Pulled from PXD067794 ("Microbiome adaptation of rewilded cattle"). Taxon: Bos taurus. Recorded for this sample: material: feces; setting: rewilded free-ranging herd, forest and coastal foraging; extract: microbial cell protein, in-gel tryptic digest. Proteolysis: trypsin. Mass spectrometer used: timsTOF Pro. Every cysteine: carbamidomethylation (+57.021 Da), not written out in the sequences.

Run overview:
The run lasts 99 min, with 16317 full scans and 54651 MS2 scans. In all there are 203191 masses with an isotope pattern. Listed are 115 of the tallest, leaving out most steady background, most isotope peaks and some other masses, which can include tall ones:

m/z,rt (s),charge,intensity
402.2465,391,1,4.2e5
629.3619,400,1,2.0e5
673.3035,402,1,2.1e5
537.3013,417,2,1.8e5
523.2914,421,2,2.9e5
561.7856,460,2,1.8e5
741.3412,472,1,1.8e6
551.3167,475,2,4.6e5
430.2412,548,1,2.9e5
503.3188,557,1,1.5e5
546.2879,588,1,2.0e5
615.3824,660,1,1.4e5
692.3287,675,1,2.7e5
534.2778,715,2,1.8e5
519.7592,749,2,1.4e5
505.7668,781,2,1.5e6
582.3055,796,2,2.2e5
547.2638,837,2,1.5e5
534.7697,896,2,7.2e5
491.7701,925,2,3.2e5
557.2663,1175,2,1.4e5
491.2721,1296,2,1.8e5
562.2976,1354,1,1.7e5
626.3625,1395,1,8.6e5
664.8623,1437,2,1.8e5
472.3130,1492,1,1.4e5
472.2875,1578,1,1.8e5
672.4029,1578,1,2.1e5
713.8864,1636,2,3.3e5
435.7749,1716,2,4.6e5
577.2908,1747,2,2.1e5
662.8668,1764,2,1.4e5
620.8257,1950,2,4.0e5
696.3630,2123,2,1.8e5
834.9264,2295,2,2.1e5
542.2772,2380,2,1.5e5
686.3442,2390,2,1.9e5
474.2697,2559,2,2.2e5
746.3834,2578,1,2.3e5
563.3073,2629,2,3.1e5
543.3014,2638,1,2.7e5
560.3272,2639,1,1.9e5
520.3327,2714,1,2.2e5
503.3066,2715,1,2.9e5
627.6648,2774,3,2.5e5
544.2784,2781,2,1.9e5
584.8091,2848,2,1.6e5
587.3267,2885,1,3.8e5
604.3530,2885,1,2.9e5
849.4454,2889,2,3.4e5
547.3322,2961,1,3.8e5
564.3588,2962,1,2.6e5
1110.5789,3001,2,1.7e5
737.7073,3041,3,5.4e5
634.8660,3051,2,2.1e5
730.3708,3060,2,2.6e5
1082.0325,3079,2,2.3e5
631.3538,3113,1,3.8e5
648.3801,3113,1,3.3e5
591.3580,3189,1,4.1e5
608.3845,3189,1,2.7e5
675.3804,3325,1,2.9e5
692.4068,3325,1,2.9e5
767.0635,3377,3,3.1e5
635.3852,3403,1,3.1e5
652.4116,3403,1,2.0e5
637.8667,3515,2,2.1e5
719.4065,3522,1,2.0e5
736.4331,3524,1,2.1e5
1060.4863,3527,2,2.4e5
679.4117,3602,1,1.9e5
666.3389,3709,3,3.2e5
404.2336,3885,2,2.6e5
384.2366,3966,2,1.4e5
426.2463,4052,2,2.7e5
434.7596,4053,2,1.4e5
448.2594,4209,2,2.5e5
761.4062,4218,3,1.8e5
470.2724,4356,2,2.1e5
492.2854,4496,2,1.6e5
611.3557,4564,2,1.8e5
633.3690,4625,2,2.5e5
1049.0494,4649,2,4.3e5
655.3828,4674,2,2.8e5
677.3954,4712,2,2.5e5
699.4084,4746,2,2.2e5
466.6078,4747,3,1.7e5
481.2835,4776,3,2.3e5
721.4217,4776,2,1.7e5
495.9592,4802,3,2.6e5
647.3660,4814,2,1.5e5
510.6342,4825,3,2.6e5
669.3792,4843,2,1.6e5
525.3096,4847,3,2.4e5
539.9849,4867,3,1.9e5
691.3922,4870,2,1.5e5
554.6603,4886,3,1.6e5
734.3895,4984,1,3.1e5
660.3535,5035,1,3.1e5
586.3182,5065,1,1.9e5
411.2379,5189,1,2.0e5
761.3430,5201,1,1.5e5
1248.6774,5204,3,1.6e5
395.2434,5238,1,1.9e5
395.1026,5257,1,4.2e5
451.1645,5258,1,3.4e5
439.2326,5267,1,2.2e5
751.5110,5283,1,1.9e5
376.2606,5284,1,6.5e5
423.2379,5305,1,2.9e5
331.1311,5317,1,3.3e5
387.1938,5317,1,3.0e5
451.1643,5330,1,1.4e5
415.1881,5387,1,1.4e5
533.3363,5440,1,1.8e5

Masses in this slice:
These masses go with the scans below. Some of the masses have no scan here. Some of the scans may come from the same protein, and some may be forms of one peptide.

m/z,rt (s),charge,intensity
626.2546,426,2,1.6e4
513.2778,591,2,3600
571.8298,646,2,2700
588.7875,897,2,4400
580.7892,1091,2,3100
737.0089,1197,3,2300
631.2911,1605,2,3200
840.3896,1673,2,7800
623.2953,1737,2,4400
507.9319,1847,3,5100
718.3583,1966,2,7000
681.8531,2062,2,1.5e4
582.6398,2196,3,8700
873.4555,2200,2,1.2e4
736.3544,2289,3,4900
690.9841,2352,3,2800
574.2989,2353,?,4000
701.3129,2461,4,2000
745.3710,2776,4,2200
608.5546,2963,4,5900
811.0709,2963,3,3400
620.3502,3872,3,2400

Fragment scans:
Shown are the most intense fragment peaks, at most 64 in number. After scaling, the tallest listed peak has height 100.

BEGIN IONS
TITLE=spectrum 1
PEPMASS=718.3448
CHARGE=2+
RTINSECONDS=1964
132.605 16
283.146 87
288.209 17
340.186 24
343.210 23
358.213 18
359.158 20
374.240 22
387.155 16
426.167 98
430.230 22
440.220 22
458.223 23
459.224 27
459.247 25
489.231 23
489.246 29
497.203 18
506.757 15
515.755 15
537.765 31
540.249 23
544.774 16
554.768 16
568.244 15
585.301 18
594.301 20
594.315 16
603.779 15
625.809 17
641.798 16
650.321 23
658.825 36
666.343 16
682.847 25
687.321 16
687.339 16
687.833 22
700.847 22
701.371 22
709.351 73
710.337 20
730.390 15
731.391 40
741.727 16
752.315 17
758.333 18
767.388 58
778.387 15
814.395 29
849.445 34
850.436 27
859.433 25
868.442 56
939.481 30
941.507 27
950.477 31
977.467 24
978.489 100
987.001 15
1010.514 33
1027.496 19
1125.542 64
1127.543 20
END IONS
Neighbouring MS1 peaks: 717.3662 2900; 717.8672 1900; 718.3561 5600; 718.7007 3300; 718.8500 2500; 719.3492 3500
ID: YFDAATTEYVQK (99%)
From: Fructose-1,6-bisphosphatase isozyme 2 (FBP2, Q2KJJ9)
Fragment annotation: 374.240 [y3 +VQK], 666.343 [y5 +EY], 767.388 [y6 +T], 868.442 [y7 +T], 939.481 [y8 +A], 1010.514 [y9 +A], 1125.542 [y10 +D], 426.167 [b3 +YFD], 497.203 [b4 +A], 568.244 [b5 +A], 850.436 [y7-H2O], 554.768 [y10-NH3++], 752.315 [b7-H2O], 283.146 [a2], 359.158 [internal DAAT]

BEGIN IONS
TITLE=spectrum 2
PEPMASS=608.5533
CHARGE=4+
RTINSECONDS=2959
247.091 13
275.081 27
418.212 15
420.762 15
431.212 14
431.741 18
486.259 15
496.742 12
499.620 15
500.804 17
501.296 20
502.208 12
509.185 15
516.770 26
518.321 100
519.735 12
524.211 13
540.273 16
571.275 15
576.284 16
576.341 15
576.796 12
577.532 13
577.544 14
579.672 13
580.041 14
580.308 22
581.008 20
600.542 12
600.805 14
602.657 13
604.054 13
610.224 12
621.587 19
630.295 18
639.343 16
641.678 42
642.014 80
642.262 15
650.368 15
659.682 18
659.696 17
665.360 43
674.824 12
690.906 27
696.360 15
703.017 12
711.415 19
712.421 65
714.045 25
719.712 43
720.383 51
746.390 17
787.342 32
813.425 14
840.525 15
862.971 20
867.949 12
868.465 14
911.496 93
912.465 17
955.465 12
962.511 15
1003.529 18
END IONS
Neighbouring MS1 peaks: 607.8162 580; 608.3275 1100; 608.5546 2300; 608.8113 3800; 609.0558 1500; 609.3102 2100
ID: NCYATPTEDKTDPVKYFIIR (90%)
From: Glycoprotein 2 (GP2, F1N726)
Fragment annotation: 711.415 [y5], 518.321 [y8++ +PVK], 862.971 [y14++], 911.496 [y15++ +P], 641.678 [y16+++ +T], 665.360 [y17+++ +A], 719.712 [y18+++ +Y], 580.041 [y19++++ +C], 275.081 [b2 +NC], 509.185 [b4 +YA], 610.224 [b5 +T], 247.091 [a2], 604.054 [parent-H2O++++], 571.275 [internal PTEDK], 642.014 [y16+++ 13C]

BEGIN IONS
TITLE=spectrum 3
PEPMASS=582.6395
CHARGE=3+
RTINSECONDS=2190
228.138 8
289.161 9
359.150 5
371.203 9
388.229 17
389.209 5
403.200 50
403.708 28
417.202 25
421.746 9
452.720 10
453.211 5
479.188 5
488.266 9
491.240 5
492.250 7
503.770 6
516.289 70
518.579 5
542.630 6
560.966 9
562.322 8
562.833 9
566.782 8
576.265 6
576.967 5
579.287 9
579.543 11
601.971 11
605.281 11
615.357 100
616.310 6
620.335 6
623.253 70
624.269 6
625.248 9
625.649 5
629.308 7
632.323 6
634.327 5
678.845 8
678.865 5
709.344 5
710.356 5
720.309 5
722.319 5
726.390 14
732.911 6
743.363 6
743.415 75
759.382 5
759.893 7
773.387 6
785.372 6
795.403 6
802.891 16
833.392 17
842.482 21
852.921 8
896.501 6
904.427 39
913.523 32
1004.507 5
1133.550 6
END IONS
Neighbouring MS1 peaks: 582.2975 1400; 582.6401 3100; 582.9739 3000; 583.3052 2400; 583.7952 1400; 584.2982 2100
ID: TVQM(+15.99)M(+15.99)PIAVQVQVNR (99%)
From: Mucin-2 (MUC2, F2FB40)
Fragment annotation: 289.161 [y2 +NR], 388.229 [y3 +V], 516.289 [y4 +Q], 615.357 [y5 +V], 743.415 [y6 +Q], 842.482 [y7 +V], 421.746 [y7++], 913.523 [y8 +A], 773.387 [y13++], 623.253 [b5], 720.309 [b6 +P], 833.392 [b7 +I], 904.427 [b8 +A], 371.203 [y3-NH3], 726.390 [y6-NH3], 896.501 [y8-NH3], 576.967 [parent-NH3+++]

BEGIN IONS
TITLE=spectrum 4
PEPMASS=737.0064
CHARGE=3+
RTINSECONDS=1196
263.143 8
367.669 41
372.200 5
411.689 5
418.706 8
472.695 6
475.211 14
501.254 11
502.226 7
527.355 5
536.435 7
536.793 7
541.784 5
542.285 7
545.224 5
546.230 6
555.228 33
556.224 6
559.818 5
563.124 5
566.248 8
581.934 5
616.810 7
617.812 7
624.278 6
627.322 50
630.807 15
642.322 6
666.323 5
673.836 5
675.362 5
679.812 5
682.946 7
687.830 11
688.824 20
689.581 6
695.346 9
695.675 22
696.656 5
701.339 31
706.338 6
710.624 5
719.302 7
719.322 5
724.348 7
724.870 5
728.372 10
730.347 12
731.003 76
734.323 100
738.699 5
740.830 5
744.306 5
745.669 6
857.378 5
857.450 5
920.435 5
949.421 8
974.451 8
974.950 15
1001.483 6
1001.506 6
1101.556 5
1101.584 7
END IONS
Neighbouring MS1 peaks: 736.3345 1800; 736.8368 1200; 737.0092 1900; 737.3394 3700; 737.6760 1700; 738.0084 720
ID: YVVVSHTAGSVCNTP(+15.99)ASCQR (35%); alternatively anything else (65%)
From: Peptidoglycan recognition protein 1 (PGLYRP1, Q8SPP7), if the peptide is right
Fragment annotation: 734.323 [y6], 367.669 [y6++], 949.421 [y8 +NT], 475.211 [y8++], 555.228 [y9++ +C], 263.143 [b2 +YV], 857.450 [b8], 1001.506 [b10 +GS], 501.254 [b10++], 630.807 [b12++ +VC], 687.830 [b13++ +N], 546.230 [y9-H2O++], 541.784 [b11-H2O++], 731.003 [parent-H2O+++], 542.285 [b11-H2O++ 13C]

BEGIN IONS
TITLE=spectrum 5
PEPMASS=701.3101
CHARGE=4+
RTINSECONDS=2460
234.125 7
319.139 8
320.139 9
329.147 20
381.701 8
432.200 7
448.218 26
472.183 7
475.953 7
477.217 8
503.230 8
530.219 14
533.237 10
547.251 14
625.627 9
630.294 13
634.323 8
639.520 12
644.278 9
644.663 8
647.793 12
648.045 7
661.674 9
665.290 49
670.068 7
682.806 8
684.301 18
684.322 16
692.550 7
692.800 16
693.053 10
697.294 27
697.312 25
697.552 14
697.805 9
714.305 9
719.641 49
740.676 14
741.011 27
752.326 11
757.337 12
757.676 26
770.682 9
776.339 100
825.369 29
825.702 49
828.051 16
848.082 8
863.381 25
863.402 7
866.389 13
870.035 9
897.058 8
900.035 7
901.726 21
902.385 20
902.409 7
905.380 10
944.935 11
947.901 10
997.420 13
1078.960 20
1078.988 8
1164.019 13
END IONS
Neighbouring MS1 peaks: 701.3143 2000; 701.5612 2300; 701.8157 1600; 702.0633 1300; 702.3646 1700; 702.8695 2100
ID: VDNFGIYVDNYH(+15.99)CDVNDKVSCPR (15%); alternatively VDNFGIYVDNYHCDVNDKVSCP(+15.99)R (10%); alternatively anything else (75%)
Too few site-determining ions to place the modification firmly.
From: Mucin-2 (MUC2, F2FB40), if the peptide is right
Fragment annotation (best match): 432.200 [y3 +CPR], 947.901 [y15++], 997.420 [y16++ +V], 665.290 [y16+++], 1078.960 [y17++ +Y], 719.641 [y17+++], 757.337 [y18+++ +I], 1164.019 [y19++ +G], 776.339 [y19+++], 825.369 [y20+++ +F], 863.381 [y21+++ +N], 647.793 [y21++++], 901.726 [y22+++ +D], 329.147 [b3 +VDN], 533.237 [b5 +FG], 905.380 [b15-H2O++], 319.139 [internal NFG], 648.045 [y21++++ 13C], 757.676 [y18+++ 13C], 825.702 [y20+++ 13C]

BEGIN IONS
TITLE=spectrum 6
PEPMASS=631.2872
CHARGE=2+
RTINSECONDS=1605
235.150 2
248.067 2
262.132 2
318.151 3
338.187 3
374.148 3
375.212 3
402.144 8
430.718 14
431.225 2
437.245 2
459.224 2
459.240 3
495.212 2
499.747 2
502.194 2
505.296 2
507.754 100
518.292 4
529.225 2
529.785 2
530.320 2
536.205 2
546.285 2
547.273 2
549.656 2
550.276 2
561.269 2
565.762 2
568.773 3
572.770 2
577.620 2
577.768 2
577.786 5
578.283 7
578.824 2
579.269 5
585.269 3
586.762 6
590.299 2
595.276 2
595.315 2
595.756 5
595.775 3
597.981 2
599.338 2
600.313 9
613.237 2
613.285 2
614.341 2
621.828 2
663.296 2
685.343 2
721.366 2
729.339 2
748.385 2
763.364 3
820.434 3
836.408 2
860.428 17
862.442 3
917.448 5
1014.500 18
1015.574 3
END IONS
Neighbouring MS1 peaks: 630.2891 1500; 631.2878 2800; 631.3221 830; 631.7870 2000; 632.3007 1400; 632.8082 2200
ID: no reliable match

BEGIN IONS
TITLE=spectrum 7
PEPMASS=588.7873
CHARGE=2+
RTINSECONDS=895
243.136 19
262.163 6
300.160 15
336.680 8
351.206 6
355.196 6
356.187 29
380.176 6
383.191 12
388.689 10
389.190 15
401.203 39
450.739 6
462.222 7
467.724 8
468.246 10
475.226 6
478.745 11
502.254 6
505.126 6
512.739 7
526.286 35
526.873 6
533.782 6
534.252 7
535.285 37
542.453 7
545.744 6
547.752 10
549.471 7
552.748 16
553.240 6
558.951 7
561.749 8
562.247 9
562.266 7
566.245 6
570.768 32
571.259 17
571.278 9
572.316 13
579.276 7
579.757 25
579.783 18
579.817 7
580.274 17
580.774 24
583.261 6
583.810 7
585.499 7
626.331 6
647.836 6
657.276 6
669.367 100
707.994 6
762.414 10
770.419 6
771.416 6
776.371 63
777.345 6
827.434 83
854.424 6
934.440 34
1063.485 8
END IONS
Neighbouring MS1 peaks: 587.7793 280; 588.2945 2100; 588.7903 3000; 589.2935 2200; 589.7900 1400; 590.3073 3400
ID: LEGTP(+15.99)QCSLR (35%); alternatively anything else (65%)
From: Glycoprotein 2 (GP2, F1N726), if the peptide is right
Fragment annotation: 776.371 [y6], 388.689 [y6++], 934.440 [y8 +GT], 467.724 [y8++], 1063.485 [y9 +E], 243.136 [b2 +LE], 401.203 [b4 +GT], 380.176 [y6-NH3++], 383.191 [b4-H2O], 579.783 [parent-H2O++], 580.274 [parent-NH3++], 580.774 [parent-NH3++ 13C]

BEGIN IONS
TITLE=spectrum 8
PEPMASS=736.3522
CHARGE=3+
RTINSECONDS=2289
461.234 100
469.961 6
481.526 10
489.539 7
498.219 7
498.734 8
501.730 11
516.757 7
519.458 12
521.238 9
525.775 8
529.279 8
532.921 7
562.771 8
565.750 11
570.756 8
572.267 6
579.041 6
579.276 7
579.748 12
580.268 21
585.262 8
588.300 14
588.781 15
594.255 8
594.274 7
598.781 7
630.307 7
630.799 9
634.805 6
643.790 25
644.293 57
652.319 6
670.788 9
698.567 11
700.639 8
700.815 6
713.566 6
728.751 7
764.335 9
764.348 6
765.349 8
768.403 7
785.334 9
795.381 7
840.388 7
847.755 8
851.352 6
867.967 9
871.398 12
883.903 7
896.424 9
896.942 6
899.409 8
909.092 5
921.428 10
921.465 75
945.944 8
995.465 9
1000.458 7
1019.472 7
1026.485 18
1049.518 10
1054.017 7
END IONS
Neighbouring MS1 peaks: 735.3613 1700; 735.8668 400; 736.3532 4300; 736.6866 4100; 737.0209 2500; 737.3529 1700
ID: GVCVLEHAEYQPGSPVYSSK (90%)
From: Mucin-2 (MUC2, F2FB40)
Fragment annotation: 921.465 [y9], 461.234 [y9++], 1049.518 [y10 +Q], 896.424 [y16++], 529.279 [b5], 795.381 [b7 +EH], 995.465 [b9 +AE], 643.790 [b11++ +YQ], 764.348 [b14++ +PGS], 516.757 [y10-NH3++], 570.756 [b10-H2O++]

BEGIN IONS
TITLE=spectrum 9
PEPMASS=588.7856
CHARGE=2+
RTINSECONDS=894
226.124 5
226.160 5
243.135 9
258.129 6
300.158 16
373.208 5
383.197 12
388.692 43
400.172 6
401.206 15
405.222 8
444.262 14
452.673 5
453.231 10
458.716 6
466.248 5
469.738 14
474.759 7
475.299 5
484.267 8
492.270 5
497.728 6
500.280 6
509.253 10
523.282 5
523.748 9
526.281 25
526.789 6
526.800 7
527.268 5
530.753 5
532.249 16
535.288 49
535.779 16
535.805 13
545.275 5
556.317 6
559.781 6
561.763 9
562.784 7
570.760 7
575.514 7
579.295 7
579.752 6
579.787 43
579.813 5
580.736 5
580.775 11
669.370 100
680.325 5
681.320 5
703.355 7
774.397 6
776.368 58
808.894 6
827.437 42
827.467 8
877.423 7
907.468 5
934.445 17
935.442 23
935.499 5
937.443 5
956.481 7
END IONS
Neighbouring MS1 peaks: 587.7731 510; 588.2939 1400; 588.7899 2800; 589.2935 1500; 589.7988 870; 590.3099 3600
ID: LEGTP(+15.99)QCSLR (35%); alternatively anything else (65%)
From: Glycoprotein 2 (GP2, F1N726), if the peptide is right
Fragment annotation: 776.368 [y6], 388.692 [y6++], 877.423 [y7 +T], 934.445 [y8 +G], 532.249 [y9++ +E], 243.135 [b2 +LE], 300.158 [b3 +G], 401.206 [b4 +T], 458.716 [y8-H2O++], 383.197 [b4-H2O], 373.208 [a4], 579.787 [parent-H2O++]

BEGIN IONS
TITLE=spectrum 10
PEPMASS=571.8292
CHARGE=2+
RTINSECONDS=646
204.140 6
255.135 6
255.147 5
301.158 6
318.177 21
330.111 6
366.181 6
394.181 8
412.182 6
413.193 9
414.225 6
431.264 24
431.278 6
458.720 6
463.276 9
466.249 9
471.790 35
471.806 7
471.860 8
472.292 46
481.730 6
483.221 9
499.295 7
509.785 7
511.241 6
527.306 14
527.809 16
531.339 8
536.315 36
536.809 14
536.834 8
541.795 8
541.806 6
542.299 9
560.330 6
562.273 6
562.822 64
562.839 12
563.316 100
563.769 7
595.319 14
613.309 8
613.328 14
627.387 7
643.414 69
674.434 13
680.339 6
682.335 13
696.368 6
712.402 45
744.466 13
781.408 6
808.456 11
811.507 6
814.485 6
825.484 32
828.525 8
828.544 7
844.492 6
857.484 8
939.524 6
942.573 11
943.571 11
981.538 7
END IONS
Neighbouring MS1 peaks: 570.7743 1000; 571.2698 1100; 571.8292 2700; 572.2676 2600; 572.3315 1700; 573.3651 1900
ID: AENGKLVINGK (99%)
From: Glyceraldehyde-3-phosphate dehydrogenase (GAPDH, P10096)
Fragment annotation: 318.177 [y3 +NGK], 431.264 [y4 +I], 643.414 [y6 +LV], 828.525 [y8 +GK], 942.573 [y9 +N], 471.790 [y9++], 536.315 [y10++ +E], 613.328 [b6], 712.402 [b7 +V], 825.484 [b8 +I], 939.524 [b9 +N], 811.507 [y8-NH3], 463.276 [y9-NH3++], 527.306 [y10-H2O++], 483.221 [b5-NH3], 595.319 [b6-H2O], 808.456 [b8-NH3], 562.822 [parent-H2O++], 563.316 [parent-NH3++], 527.809 [y10-H2O++ 13C], 943.571 [y9 13C]

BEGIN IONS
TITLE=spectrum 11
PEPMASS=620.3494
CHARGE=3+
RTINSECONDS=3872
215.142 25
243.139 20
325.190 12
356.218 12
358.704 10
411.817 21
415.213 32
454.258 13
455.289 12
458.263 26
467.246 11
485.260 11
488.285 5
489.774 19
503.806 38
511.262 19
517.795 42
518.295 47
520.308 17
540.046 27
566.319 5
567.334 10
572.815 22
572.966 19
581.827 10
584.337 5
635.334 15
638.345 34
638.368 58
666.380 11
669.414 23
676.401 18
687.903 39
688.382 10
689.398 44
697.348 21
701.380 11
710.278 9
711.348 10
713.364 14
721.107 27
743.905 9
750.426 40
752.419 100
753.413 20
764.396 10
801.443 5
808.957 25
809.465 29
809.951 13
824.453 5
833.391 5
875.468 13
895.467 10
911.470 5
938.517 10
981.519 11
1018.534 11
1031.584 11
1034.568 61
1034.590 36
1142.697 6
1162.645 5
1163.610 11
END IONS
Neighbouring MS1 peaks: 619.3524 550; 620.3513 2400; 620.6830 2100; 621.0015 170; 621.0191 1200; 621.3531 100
ID: ELIEVLQPLIAEHQAR (99%)
From: Tryptophan--tRNA ligase, cytoplasmic (WARS1, P17248)
Fragment annotation: 711.348 [y6], 824.453 [y7 +I], 1034.568 [y9 +PL], 517.795 [y9++], 1162.645 [y10 +Q], 581.827 [y10++], 638.368 [y11++ +L], 687.903 [y12++ +V], 752.419 [y13++ +E], 808.957 [y14++ +I], 243.139 [b2 +EL], 356.218 [b3 +I], 485.260 [b4 +E], 584.337 [b5 +V], 572.815 [y10-H2O++], 743.905 [y13-NH3++], 467.246 [b4-H2O], 566.319 [b5-H2O], 215.142 [a2], 455.289 [internal LIEV], 518.295 [y9++ 13C], 809.465 [y14++ 13C]

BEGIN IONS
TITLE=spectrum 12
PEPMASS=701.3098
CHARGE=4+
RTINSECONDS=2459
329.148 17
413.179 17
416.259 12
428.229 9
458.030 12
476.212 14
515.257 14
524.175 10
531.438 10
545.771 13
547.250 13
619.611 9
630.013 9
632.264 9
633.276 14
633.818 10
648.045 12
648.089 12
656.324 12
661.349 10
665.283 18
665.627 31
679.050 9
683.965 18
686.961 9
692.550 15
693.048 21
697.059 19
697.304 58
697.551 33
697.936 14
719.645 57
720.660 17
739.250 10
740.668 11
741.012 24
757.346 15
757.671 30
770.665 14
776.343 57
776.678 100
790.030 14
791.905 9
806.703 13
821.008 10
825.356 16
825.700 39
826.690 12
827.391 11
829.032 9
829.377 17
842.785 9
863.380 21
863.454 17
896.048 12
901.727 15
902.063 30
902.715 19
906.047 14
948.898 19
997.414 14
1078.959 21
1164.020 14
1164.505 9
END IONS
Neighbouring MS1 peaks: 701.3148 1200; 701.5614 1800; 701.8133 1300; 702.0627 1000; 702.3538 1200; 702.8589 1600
ID: no reliable match

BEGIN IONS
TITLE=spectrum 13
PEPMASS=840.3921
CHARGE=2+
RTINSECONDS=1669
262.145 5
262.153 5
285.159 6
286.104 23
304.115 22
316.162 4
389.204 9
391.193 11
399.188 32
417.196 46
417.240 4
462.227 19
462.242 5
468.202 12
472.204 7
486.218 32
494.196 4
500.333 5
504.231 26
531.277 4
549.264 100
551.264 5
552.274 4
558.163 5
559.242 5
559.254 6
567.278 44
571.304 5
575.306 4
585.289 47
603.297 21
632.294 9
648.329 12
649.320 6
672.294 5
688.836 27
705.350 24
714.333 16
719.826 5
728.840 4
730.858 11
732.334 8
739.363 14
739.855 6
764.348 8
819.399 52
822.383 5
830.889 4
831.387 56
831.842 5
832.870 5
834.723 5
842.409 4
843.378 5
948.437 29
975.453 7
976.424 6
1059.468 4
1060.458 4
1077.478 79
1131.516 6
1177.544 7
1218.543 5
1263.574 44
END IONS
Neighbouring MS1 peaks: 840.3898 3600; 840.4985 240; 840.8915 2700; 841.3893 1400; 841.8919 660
ID: DSTISVEENGVSAESR (99%)
From: Glycoprotein 2 (GP2, F1N726)
Fragment annotation: 262.153 [y2 +SR], 391.193 [y3 +E], 462.227 [y4 +A], 549.264 [y5 +S], 648.329 [y6 +V], 705.350 [y7 +G], 819.399 [y8 +N], 948.437 [y9 +E], 1077.478 [y10 +E], 1263.574 [y12 +SV], 632.294 [y12++], 688.836 [y13++ +I], 739.363 [y14++ +T], 304.115 [b3 +DST], 417.196 [b4 +I], 504.231 [b5 +S], 603.297 [b6 +V], 732.334 [b7 +E], 1131.516 [b11], 1218.543 [b12 +S], 1059.468 [y10-H2O], 1060.458 [y10-NH3], 730.858 [y14-NH3++], 286.104 [b3-H2O], 399.188 [b4-H2O], 486.218 [b5-H2O], 585.289 [b6-H2O], 714.333 [b7-H2O], 843.378 [b8-H2O], 389.204 [a4], 575.306 [a6], 831.387 [parent-H2O++], 472.204 [internal VEEN]

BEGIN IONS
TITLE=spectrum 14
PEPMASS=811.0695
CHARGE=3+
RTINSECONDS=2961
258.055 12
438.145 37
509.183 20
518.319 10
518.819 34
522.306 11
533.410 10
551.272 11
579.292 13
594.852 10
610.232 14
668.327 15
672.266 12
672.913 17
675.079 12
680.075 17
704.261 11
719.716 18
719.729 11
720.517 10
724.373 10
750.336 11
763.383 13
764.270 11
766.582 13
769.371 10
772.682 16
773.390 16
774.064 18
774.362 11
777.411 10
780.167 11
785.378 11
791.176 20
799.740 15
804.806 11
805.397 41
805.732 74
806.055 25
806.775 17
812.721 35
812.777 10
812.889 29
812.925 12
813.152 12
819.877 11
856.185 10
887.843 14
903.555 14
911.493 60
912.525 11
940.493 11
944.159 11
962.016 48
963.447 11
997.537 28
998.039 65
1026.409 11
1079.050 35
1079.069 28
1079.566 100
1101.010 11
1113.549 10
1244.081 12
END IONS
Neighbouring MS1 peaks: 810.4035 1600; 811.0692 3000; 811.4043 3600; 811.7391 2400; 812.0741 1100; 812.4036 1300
The same neutral mass as scan 2, at another charge and at about the same time. The peaks in common include scan 2's b4, b5, y8++, y15++ and y18+++.
ID: NCYATPTEDKTDPVKYFIIR (90%)
From: Glycoprotein 2 (GP2, F1N726)
Fragment annotation: 518.319 [y8++], 911.493 [y15++], 962.016 [y16++ +T], 997.537 [y17++ +A], 1079.069 [y18++ +Y], 719.716 [y18+++], 438.145 [b3 +NCY], 509.183 [b4 +A], 610.232 [b5 +T], 258.055 [b2-NH3], 805.397 [parent-NH3+++], 805.732 [parent-NH3+++ 13C], 998.039 [y17++ 13C]

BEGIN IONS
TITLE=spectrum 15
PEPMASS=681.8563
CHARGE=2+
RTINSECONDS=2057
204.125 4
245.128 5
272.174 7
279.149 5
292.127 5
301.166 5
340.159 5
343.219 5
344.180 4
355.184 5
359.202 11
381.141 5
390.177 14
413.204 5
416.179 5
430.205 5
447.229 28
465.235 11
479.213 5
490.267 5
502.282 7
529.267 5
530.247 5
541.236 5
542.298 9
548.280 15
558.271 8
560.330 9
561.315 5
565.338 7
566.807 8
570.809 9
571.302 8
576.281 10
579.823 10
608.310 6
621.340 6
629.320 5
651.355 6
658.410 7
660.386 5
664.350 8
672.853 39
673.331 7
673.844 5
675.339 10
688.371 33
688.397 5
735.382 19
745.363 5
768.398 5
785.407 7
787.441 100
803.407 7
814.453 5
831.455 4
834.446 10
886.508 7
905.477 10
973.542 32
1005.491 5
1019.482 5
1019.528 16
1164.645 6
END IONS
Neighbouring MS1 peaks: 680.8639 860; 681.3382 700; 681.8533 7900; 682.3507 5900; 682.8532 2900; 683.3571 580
ID: GFGQSVVQIQGSR (99%)
From: Integrin subunit alpha M (ITGAM, A0AAA9TSI5)
Fragment annotation: 447.229 [y4], 688.371 [y6 +QI], 787.441 [y7 +V], 886.508 [y8 +V], 973.542 [y9 +S], 579.823 [y11++ +GQ], 390.177 [b4], 576.281 [b6 +SV], 675.339 [b7 +V], 803.407 [b8 +Q], 245.128 [y2-NH3], 301.166 [y3-H2O], 430.205 [y4-NH3], 542.298 [y5-H2O], 570.809 [y11-H2O++], 571.302 [y11-NH3++], 558.271 [b6-H2O], 785.407 [b8-H2O], 548.280 [a6], 672.853 [parent-H2O++]

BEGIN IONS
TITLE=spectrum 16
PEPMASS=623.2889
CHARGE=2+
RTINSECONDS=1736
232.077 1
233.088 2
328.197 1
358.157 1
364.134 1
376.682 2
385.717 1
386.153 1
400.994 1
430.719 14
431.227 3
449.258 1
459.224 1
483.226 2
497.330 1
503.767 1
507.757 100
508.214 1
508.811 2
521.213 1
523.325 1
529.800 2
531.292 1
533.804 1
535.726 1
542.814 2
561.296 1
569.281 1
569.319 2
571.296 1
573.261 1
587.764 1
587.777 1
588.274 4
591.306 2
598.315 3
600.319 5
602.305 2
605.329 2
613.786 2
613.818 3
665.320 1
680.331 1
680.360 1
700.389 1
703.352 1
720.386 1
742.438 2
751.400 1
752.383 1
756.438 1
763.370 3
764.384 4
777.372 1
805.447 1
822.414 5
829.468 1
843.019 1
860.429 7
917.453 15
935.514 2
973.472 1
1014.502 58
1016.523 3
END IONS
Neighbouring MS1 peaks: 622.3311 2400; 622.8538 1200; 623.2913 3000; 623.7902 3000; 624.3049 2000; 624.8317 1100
ID: ACPGPYYVYR (99%)
From: Glycoprotein 2 (GP2, F1N726)
Fragment annotation: 600.319 [y4], 763.370 [y5 +Y], 860.429 [y6 +P], 430.719 [y6++], 917.453 [y7 +G], 459.224 [y7++], 1014.502 [y8 +P], 507.757 [y8++], 587.777 [y9++ +C], 232.077 [b2 +AC], 386.153 [b4 +PG], 358.157 [a4]

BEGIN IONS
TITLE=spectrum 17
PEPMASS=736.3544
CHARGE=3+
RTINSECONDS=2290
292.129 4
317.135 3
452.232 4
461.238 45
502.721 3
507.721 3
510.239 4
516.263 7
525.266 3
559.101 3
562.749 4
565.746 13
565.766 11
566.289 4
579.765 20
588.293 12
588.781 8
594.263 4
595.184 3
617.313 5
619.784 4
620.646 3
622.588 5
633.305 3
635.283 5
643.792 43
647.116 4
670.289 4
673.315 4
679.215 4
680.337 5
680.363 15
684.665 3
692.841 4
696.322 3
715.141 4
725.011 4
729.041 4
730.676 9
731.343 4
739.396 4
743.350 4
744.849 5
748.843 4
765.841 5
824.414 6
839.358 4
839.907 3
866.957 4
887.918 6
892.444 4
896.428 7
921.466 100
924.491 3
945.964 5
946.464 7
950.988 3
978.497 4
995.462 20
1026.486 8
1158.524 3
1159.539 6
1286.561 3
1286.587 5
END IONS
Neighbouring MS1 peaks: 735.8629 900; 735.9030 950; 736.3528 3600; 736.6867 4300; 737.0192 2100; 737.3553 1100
The same precursor as scan 8 and at about the same time. Shared peaks include scan 8's b9, b11++, y9, y9++ and y16++.
ID: GVCVLEHAEYQPGSPVYSSK (90%)
From: Mucin-2 (MUC2, F2FB40)
Fragment annotation: 680.363 [y6], 824.414 [y8 +GS], 921.466 [y9 +P], 461.238 [y9++], 525.266 [y10++ +Q], 896.428 [y16++], 945.964 [y17++ +V], 995.462 [b9], 1158.524 [b10 +Y], 579.765 [b10++], 1286.587 [b11 +Q], 643.792 [b11++], 452.232 [y9-H2O++], 516.263 [y10-H2O++], 887.918 [y16-NH3++], 635.283 [b11-NH3++], 730.676 [parent-NH3+++], 292.129 [internal YQ], 946.464 [y17++ 13C]

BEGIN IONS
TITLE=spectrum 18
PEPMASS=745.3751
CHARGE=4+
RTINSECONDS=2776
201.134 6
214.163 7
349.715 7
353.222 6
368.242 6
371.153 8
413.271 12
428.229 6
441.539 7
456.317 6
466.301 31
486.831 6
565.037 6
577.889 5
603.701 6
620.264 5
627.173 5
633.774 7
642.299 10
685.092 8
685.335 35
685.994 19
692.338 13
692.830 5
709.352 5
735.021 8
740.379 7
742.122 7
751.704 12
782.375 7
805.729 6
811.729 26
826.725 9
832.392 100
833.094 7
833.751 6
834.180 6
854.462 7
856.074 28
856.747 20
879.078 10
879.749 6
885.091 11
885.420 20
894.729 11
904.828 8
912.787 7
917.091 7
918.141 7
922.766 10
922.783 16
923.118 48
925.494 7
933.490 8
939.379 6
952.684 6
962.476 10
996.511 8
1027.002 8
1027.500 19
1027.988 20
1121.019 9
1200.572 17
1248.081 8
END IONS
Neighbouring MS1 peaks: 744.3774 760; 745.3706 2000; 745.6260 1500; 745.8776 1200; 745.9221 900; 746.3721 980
ID: VIISAPSADAPM(+15.99)FVM(+15.99)GVNHEKYNNTLK (20%); alternatively VIISAPSADAP(+15.99)MFVM(+15.99)GVNHEKYNNTLK (5%); alternatively anything else (75%)
Too few site-determining ions to place the modification firmly.
From: Glyceraldehyde-3-phosphate dehydrogenase (GAPDH, P10096), if the peptide is right
Fragment annotation (best match): 782.375 [y13++], 1027.500 [y17++], 685.335 [y17+++], 1248.081 [y22++], 832.392 [y22+++], 856.074 [y23+++ +A], 885.091 [y24+++ +S], 922.783 [y25+++ +I], 692.338 [y25++++], 413.271 [b4], 854.462 [b9], 925.494 [b10 +A], 466.301 [b5-H2O], 371.153 [internal PSAD], 885.420 [y24+++ 13C], 923.118 [y25+++ 13C]

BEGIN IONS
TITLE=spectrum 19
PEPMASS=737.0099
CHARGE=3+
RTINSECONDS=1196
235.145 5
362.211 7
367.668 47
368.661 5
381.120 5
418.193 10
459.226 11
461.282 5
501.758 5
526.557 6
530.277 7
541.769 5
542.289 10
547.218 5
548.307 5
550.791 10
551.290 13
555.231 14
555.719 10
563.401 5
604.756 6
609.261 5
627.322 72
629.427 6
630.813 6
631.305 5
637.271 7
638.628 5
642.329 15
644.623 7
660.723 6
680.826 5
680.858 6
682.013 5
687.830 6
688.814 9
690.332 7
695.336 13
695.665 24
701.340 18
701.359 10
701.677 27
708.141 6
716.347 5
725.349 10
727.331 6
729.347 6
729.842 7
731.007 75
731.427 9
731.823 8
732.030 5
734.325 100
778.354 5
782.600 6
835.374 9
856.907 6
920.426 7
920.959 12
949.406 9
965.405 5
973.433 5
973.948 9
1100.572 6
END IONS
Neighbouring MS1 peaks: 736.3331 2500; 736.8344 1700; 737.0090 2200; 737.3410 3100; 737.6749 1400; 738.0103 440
ID: YVVVSHTAGSVCNTP(+15.99)ASCQR (25%); alternatively anything else (75%)
From: Peptidoglycan recognition protein 1 (PGLYRP1, Q8SPP7), if the peptide is right
Fragment annotation: 734.325 [y6], 367.668 [y6++], 835.374 [y7 +T], 418.193 [y7++], 949.406 [y8 +N], 555.231 [y9++ +C], 604.756 [y10++ +V], 973.948 [y18++], 362.211 [b3 +YVV], 461.282 [b4 +V], 548.307 [b5 +S], 1100.572 [b11], 550.791 [b11++], 630.813 [b12++ +C], 687.830 [b13++ +N], 729.347 [b14-H2O++], 729.842 [b14-NH3++], 235.145 [a2], 731.007 [parent-H2O+++], 551.290 [b11++ 13C]

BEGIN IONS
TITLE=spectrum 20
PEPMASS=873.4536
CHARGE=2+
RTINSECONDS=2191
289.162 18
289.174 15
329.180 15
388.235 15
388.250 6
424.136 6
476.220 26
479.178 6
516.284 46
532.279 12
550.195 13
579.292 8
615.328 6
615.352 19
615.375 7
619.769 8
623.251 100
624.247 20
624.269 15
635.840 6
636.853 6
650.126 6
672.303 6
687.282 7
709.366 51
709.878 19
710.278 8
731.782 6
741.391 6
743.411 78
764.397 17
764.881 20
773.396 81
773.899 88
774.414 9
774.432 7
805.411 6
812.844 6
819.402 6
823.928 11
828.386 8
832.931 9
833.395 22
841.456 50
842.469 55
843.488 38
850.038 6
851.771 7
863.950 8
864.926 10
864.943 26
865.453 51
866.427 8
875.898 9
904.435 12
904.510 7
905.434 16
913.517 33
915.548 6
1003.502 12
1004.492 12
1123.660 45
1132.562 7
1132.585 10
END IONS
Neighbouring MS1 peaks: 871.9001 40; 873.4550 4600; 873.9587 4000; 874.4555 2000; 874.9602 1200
The same neutral mass as scan 3, at another charge and at about the same time. The peaks in common include scan 3's y2, y3, y4, y5, y6, y7, y8 and y13++.
ID: TVQM(+15.99)M(+15.99)PIAVQVQVNR (99%)
From: Mucin-2 (MUC2, F2FB40)
Fragment annotation: 289.162 [y2 +NR], 388.235 [y3 +V], 516.284 [y4 +Q], 615.352 [y5 +V], 743.411 [y6 +Q], 842.469 [y7 +V], 913.517 [y8 +A], 1123.660 [y10 +PI], 635.840 [y11++ +M(+15.99)], 709.366 [y12++ +M(+15.99)], 773.396 [y13++ +Q], 329.180 [b3 +TVQ], 476.220 [b4 +M(+15.99)], 623.251 [b5 +M(+15.99)], 833.395 [b7 +PI], 904.435 [b8 +A], 1003.502 [b9 +V], 764.881 [y13-NH3++], 841.456 [parent-CH4SO++], 864.943 [parent-NH3++], 773.899 [y13++ 13C]

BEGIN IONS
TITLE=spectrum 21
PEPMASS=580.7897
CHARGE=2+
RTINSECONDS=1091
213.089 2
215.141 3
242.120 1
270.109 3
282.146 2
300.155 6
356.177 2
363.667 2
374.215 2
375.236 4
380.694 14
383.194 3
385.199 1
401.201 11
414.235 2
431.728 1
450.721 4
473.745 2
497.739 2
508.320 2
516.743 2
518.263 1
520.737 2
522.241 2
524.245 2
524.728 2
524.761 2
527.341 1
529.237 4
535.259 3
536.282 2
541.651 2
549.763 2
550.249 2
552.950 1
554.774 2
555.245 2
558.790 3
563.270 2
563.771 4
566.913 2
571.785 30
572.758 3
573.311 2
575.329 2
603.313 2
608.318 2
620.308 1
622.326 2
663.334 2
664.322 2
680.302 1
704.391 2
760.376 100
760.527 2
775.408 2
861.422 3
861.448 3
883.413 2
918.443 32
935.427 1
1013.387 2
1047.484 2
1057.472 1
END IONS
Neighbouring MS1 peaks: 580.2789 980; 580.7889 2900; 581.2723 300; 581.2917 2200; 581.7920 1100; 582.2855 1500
ID: LEGTPQCSLR (99%)
From: Glycoprotein 2 (GP2, F1N726)
Fragment annotation: 375.236 [y3 +SLR], 535.259 [y4 +C], 760.376 [y6 +PQ], 380.694 [y6++], 861.422 [y7 +T], 918.443 [y8 +G], 1047.484 [y9 +E], 524.245 [y9++], 300.155 [b3 +LEG], 401.201 [b4 +T], 450.721 [y8-H2O++], 282.146 [b3-H2O], 383.194 [b4-H2O], 215.141 [a2], 571.785 [parent-H2O++]

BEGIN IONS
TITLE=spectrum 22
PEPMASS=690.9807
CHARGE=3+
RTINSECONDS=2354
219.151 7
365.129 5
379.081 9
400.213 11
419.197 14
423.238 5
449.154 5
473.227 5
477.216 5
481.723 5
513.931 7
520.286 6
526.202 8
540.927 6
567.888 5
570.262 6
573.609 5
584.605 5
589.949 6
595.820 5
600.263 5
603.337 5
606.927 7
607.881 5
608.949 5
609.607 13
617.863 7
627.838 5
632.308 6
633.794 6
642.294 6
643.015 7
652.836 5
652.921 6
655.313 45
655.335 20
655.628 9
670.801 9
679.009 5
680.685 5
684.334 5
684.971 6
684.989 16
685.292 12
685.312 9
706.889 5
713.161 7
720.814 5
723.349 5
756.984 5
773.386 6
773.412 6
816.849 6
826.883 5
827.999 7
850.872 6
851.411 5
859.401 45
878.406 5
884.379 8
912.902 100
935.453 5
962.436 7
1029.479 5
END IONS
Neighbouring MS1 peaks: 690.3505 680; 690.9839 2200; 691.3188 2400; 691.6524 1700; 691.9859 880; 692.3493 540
ID: FVGDGGVRM(+15.99)P(+15.99)EDCVPTFR (30%); alternatively anything else (70%)
From: Glycoprotein 2 (GP2, F1N726), if the peptide is right
Fragment annotation: 423.238 [y3 +TFR], 520.286 [y4 +P], 826.883 [y14++], 884.379 [y15++ +D], 912.902 [y16++ +G], 962.436 [y17++ +V], 419.197 [b4], 632.308 [b7 +GGV], 935.453 [b9 +RM(+15.99)], 219.151 [a2], 684.989 [parent-H2O+++], 685.312 [parent-NH3+++]

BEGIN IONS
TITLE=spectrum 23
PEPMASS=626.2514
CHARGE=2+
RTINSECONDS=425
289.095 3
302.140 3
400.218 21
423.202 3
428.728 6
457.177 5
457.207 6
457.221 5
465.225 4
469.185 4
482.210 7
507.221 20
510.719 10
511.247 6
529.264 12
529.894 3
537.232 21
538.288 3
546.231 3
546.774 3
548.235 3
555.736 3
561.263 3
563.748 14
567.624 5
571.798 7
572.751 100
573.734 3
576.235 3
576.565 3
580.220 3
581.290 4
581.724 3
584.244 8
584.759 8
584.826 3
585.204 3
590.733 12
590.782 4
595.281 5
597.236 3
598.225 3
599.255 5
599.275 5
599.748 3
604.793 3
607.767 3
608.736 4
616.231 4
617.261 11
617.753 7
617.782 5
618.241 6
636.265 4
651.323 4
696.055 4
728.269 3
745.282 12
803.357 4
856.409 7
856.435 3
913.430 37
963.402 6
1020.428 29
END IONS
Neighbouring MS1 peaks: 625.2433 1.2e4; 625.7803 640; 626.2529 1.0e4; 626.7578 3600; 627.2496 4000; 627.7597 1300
ID: ACGPTEEP(+15.99)SCK (50%); alternatively anything else (50%)
From: Mucin-2 (MUC2, F2FB40), if the peptide is right
Fragment annotation: 507.221 [y4], 636.265 [y5 +E], 963.402 [y8 +PTE], 482.210 [y8++], 1020.428 [y9 +G], 510.719 [y9++], 590.733 [y10++ +C], 289.095 [b3 +ACG], 616.231 [b6 +PTE], 745.282 [b7 +E], 581.724 [y10-H2O++], 469.185 [b5-H2O], 598.225 [b6-H2O]

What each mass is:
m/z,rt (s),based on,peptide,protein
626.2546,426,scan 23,ACGPTEEP(+15.99)SCK (uncertain),"MUC2, if the peptide is right"
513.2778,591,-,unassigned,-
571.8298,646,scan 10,AENGKLVINGK,GAPDH
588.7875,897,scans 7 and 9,LEGTP(+15.99)QCSLR (only a guess),"GP2, if the peptide is right"
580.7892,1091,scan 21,LEGTPQCSLR,GP2
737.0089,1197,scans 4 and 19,YVVVSHTAGSVCNTP(+15.99)ASCQR (only a guess),"PGLYRP1, if the peptide is right"
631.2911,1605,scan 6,unassigned,-
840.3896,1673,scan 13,DSTISVEENGVSAESR,GP2
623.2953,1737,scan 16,ACPGPYYVYR,GP2
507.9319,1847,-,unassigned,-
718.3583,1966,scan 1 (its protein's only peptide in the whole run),YFDAATTEYVQK,FBP2 (rests on one peptide)
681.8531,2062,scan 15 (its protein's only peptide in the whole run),GFGQSVVQIQGSR,ITGAM (rests on one peptide)
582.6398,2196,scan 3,TVQM(+15.99)M(+15.99)PIAVQVQVNR,MUC2
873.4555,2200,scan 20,TVQM(+15.99)M(+15.99)PIAVQVQVNR,MUC2
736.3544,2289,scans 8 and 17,GVCVLEHAEYQPGSPVYSSK,MUC2
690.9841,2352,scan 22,FVGDGGVRM(+15.99)P(+15.99)EDCVPTFR (only a guess),"GP2, if the peptide is right"
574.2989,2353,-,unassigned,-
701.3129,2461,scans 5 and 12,VDNFGIYVDNYH(+15.99)CDVNDKVSCPR (only a guess),"MUC2, if the peptide is right"
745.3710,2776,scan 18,VIISAPSADAPM(+15.99)FVM(+15.99)GVNHEKYNNTLK (only a guess),"GAPDH, if the peptide is right"
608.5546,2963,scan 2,NCYATPTEDKTDPVKYFIIR,GP2
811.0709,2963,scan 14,NCYATPTEDKTDPVKYFIIR,GP2
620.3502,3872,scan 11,ELIEVLQPLIAEHQAR,WARS1

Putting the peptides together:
- Scans 2, 13, 14, 16 and 21: 4 peptides of Glycoprotein 2 (GP2, F1N726). These scans cover residues 154-173, 397-416 and 424-439 of its 534 residues. Scans 7, 9 and 22 may belong here too.
- Scans 3, 8, 17 and 20: 2 peptides of Mucin-2 (MUC2, F2FB40). These scans cover residues 2687-2701 and 3058-3077 of its 3266 residues. Scans 5 and 23 may belong here too.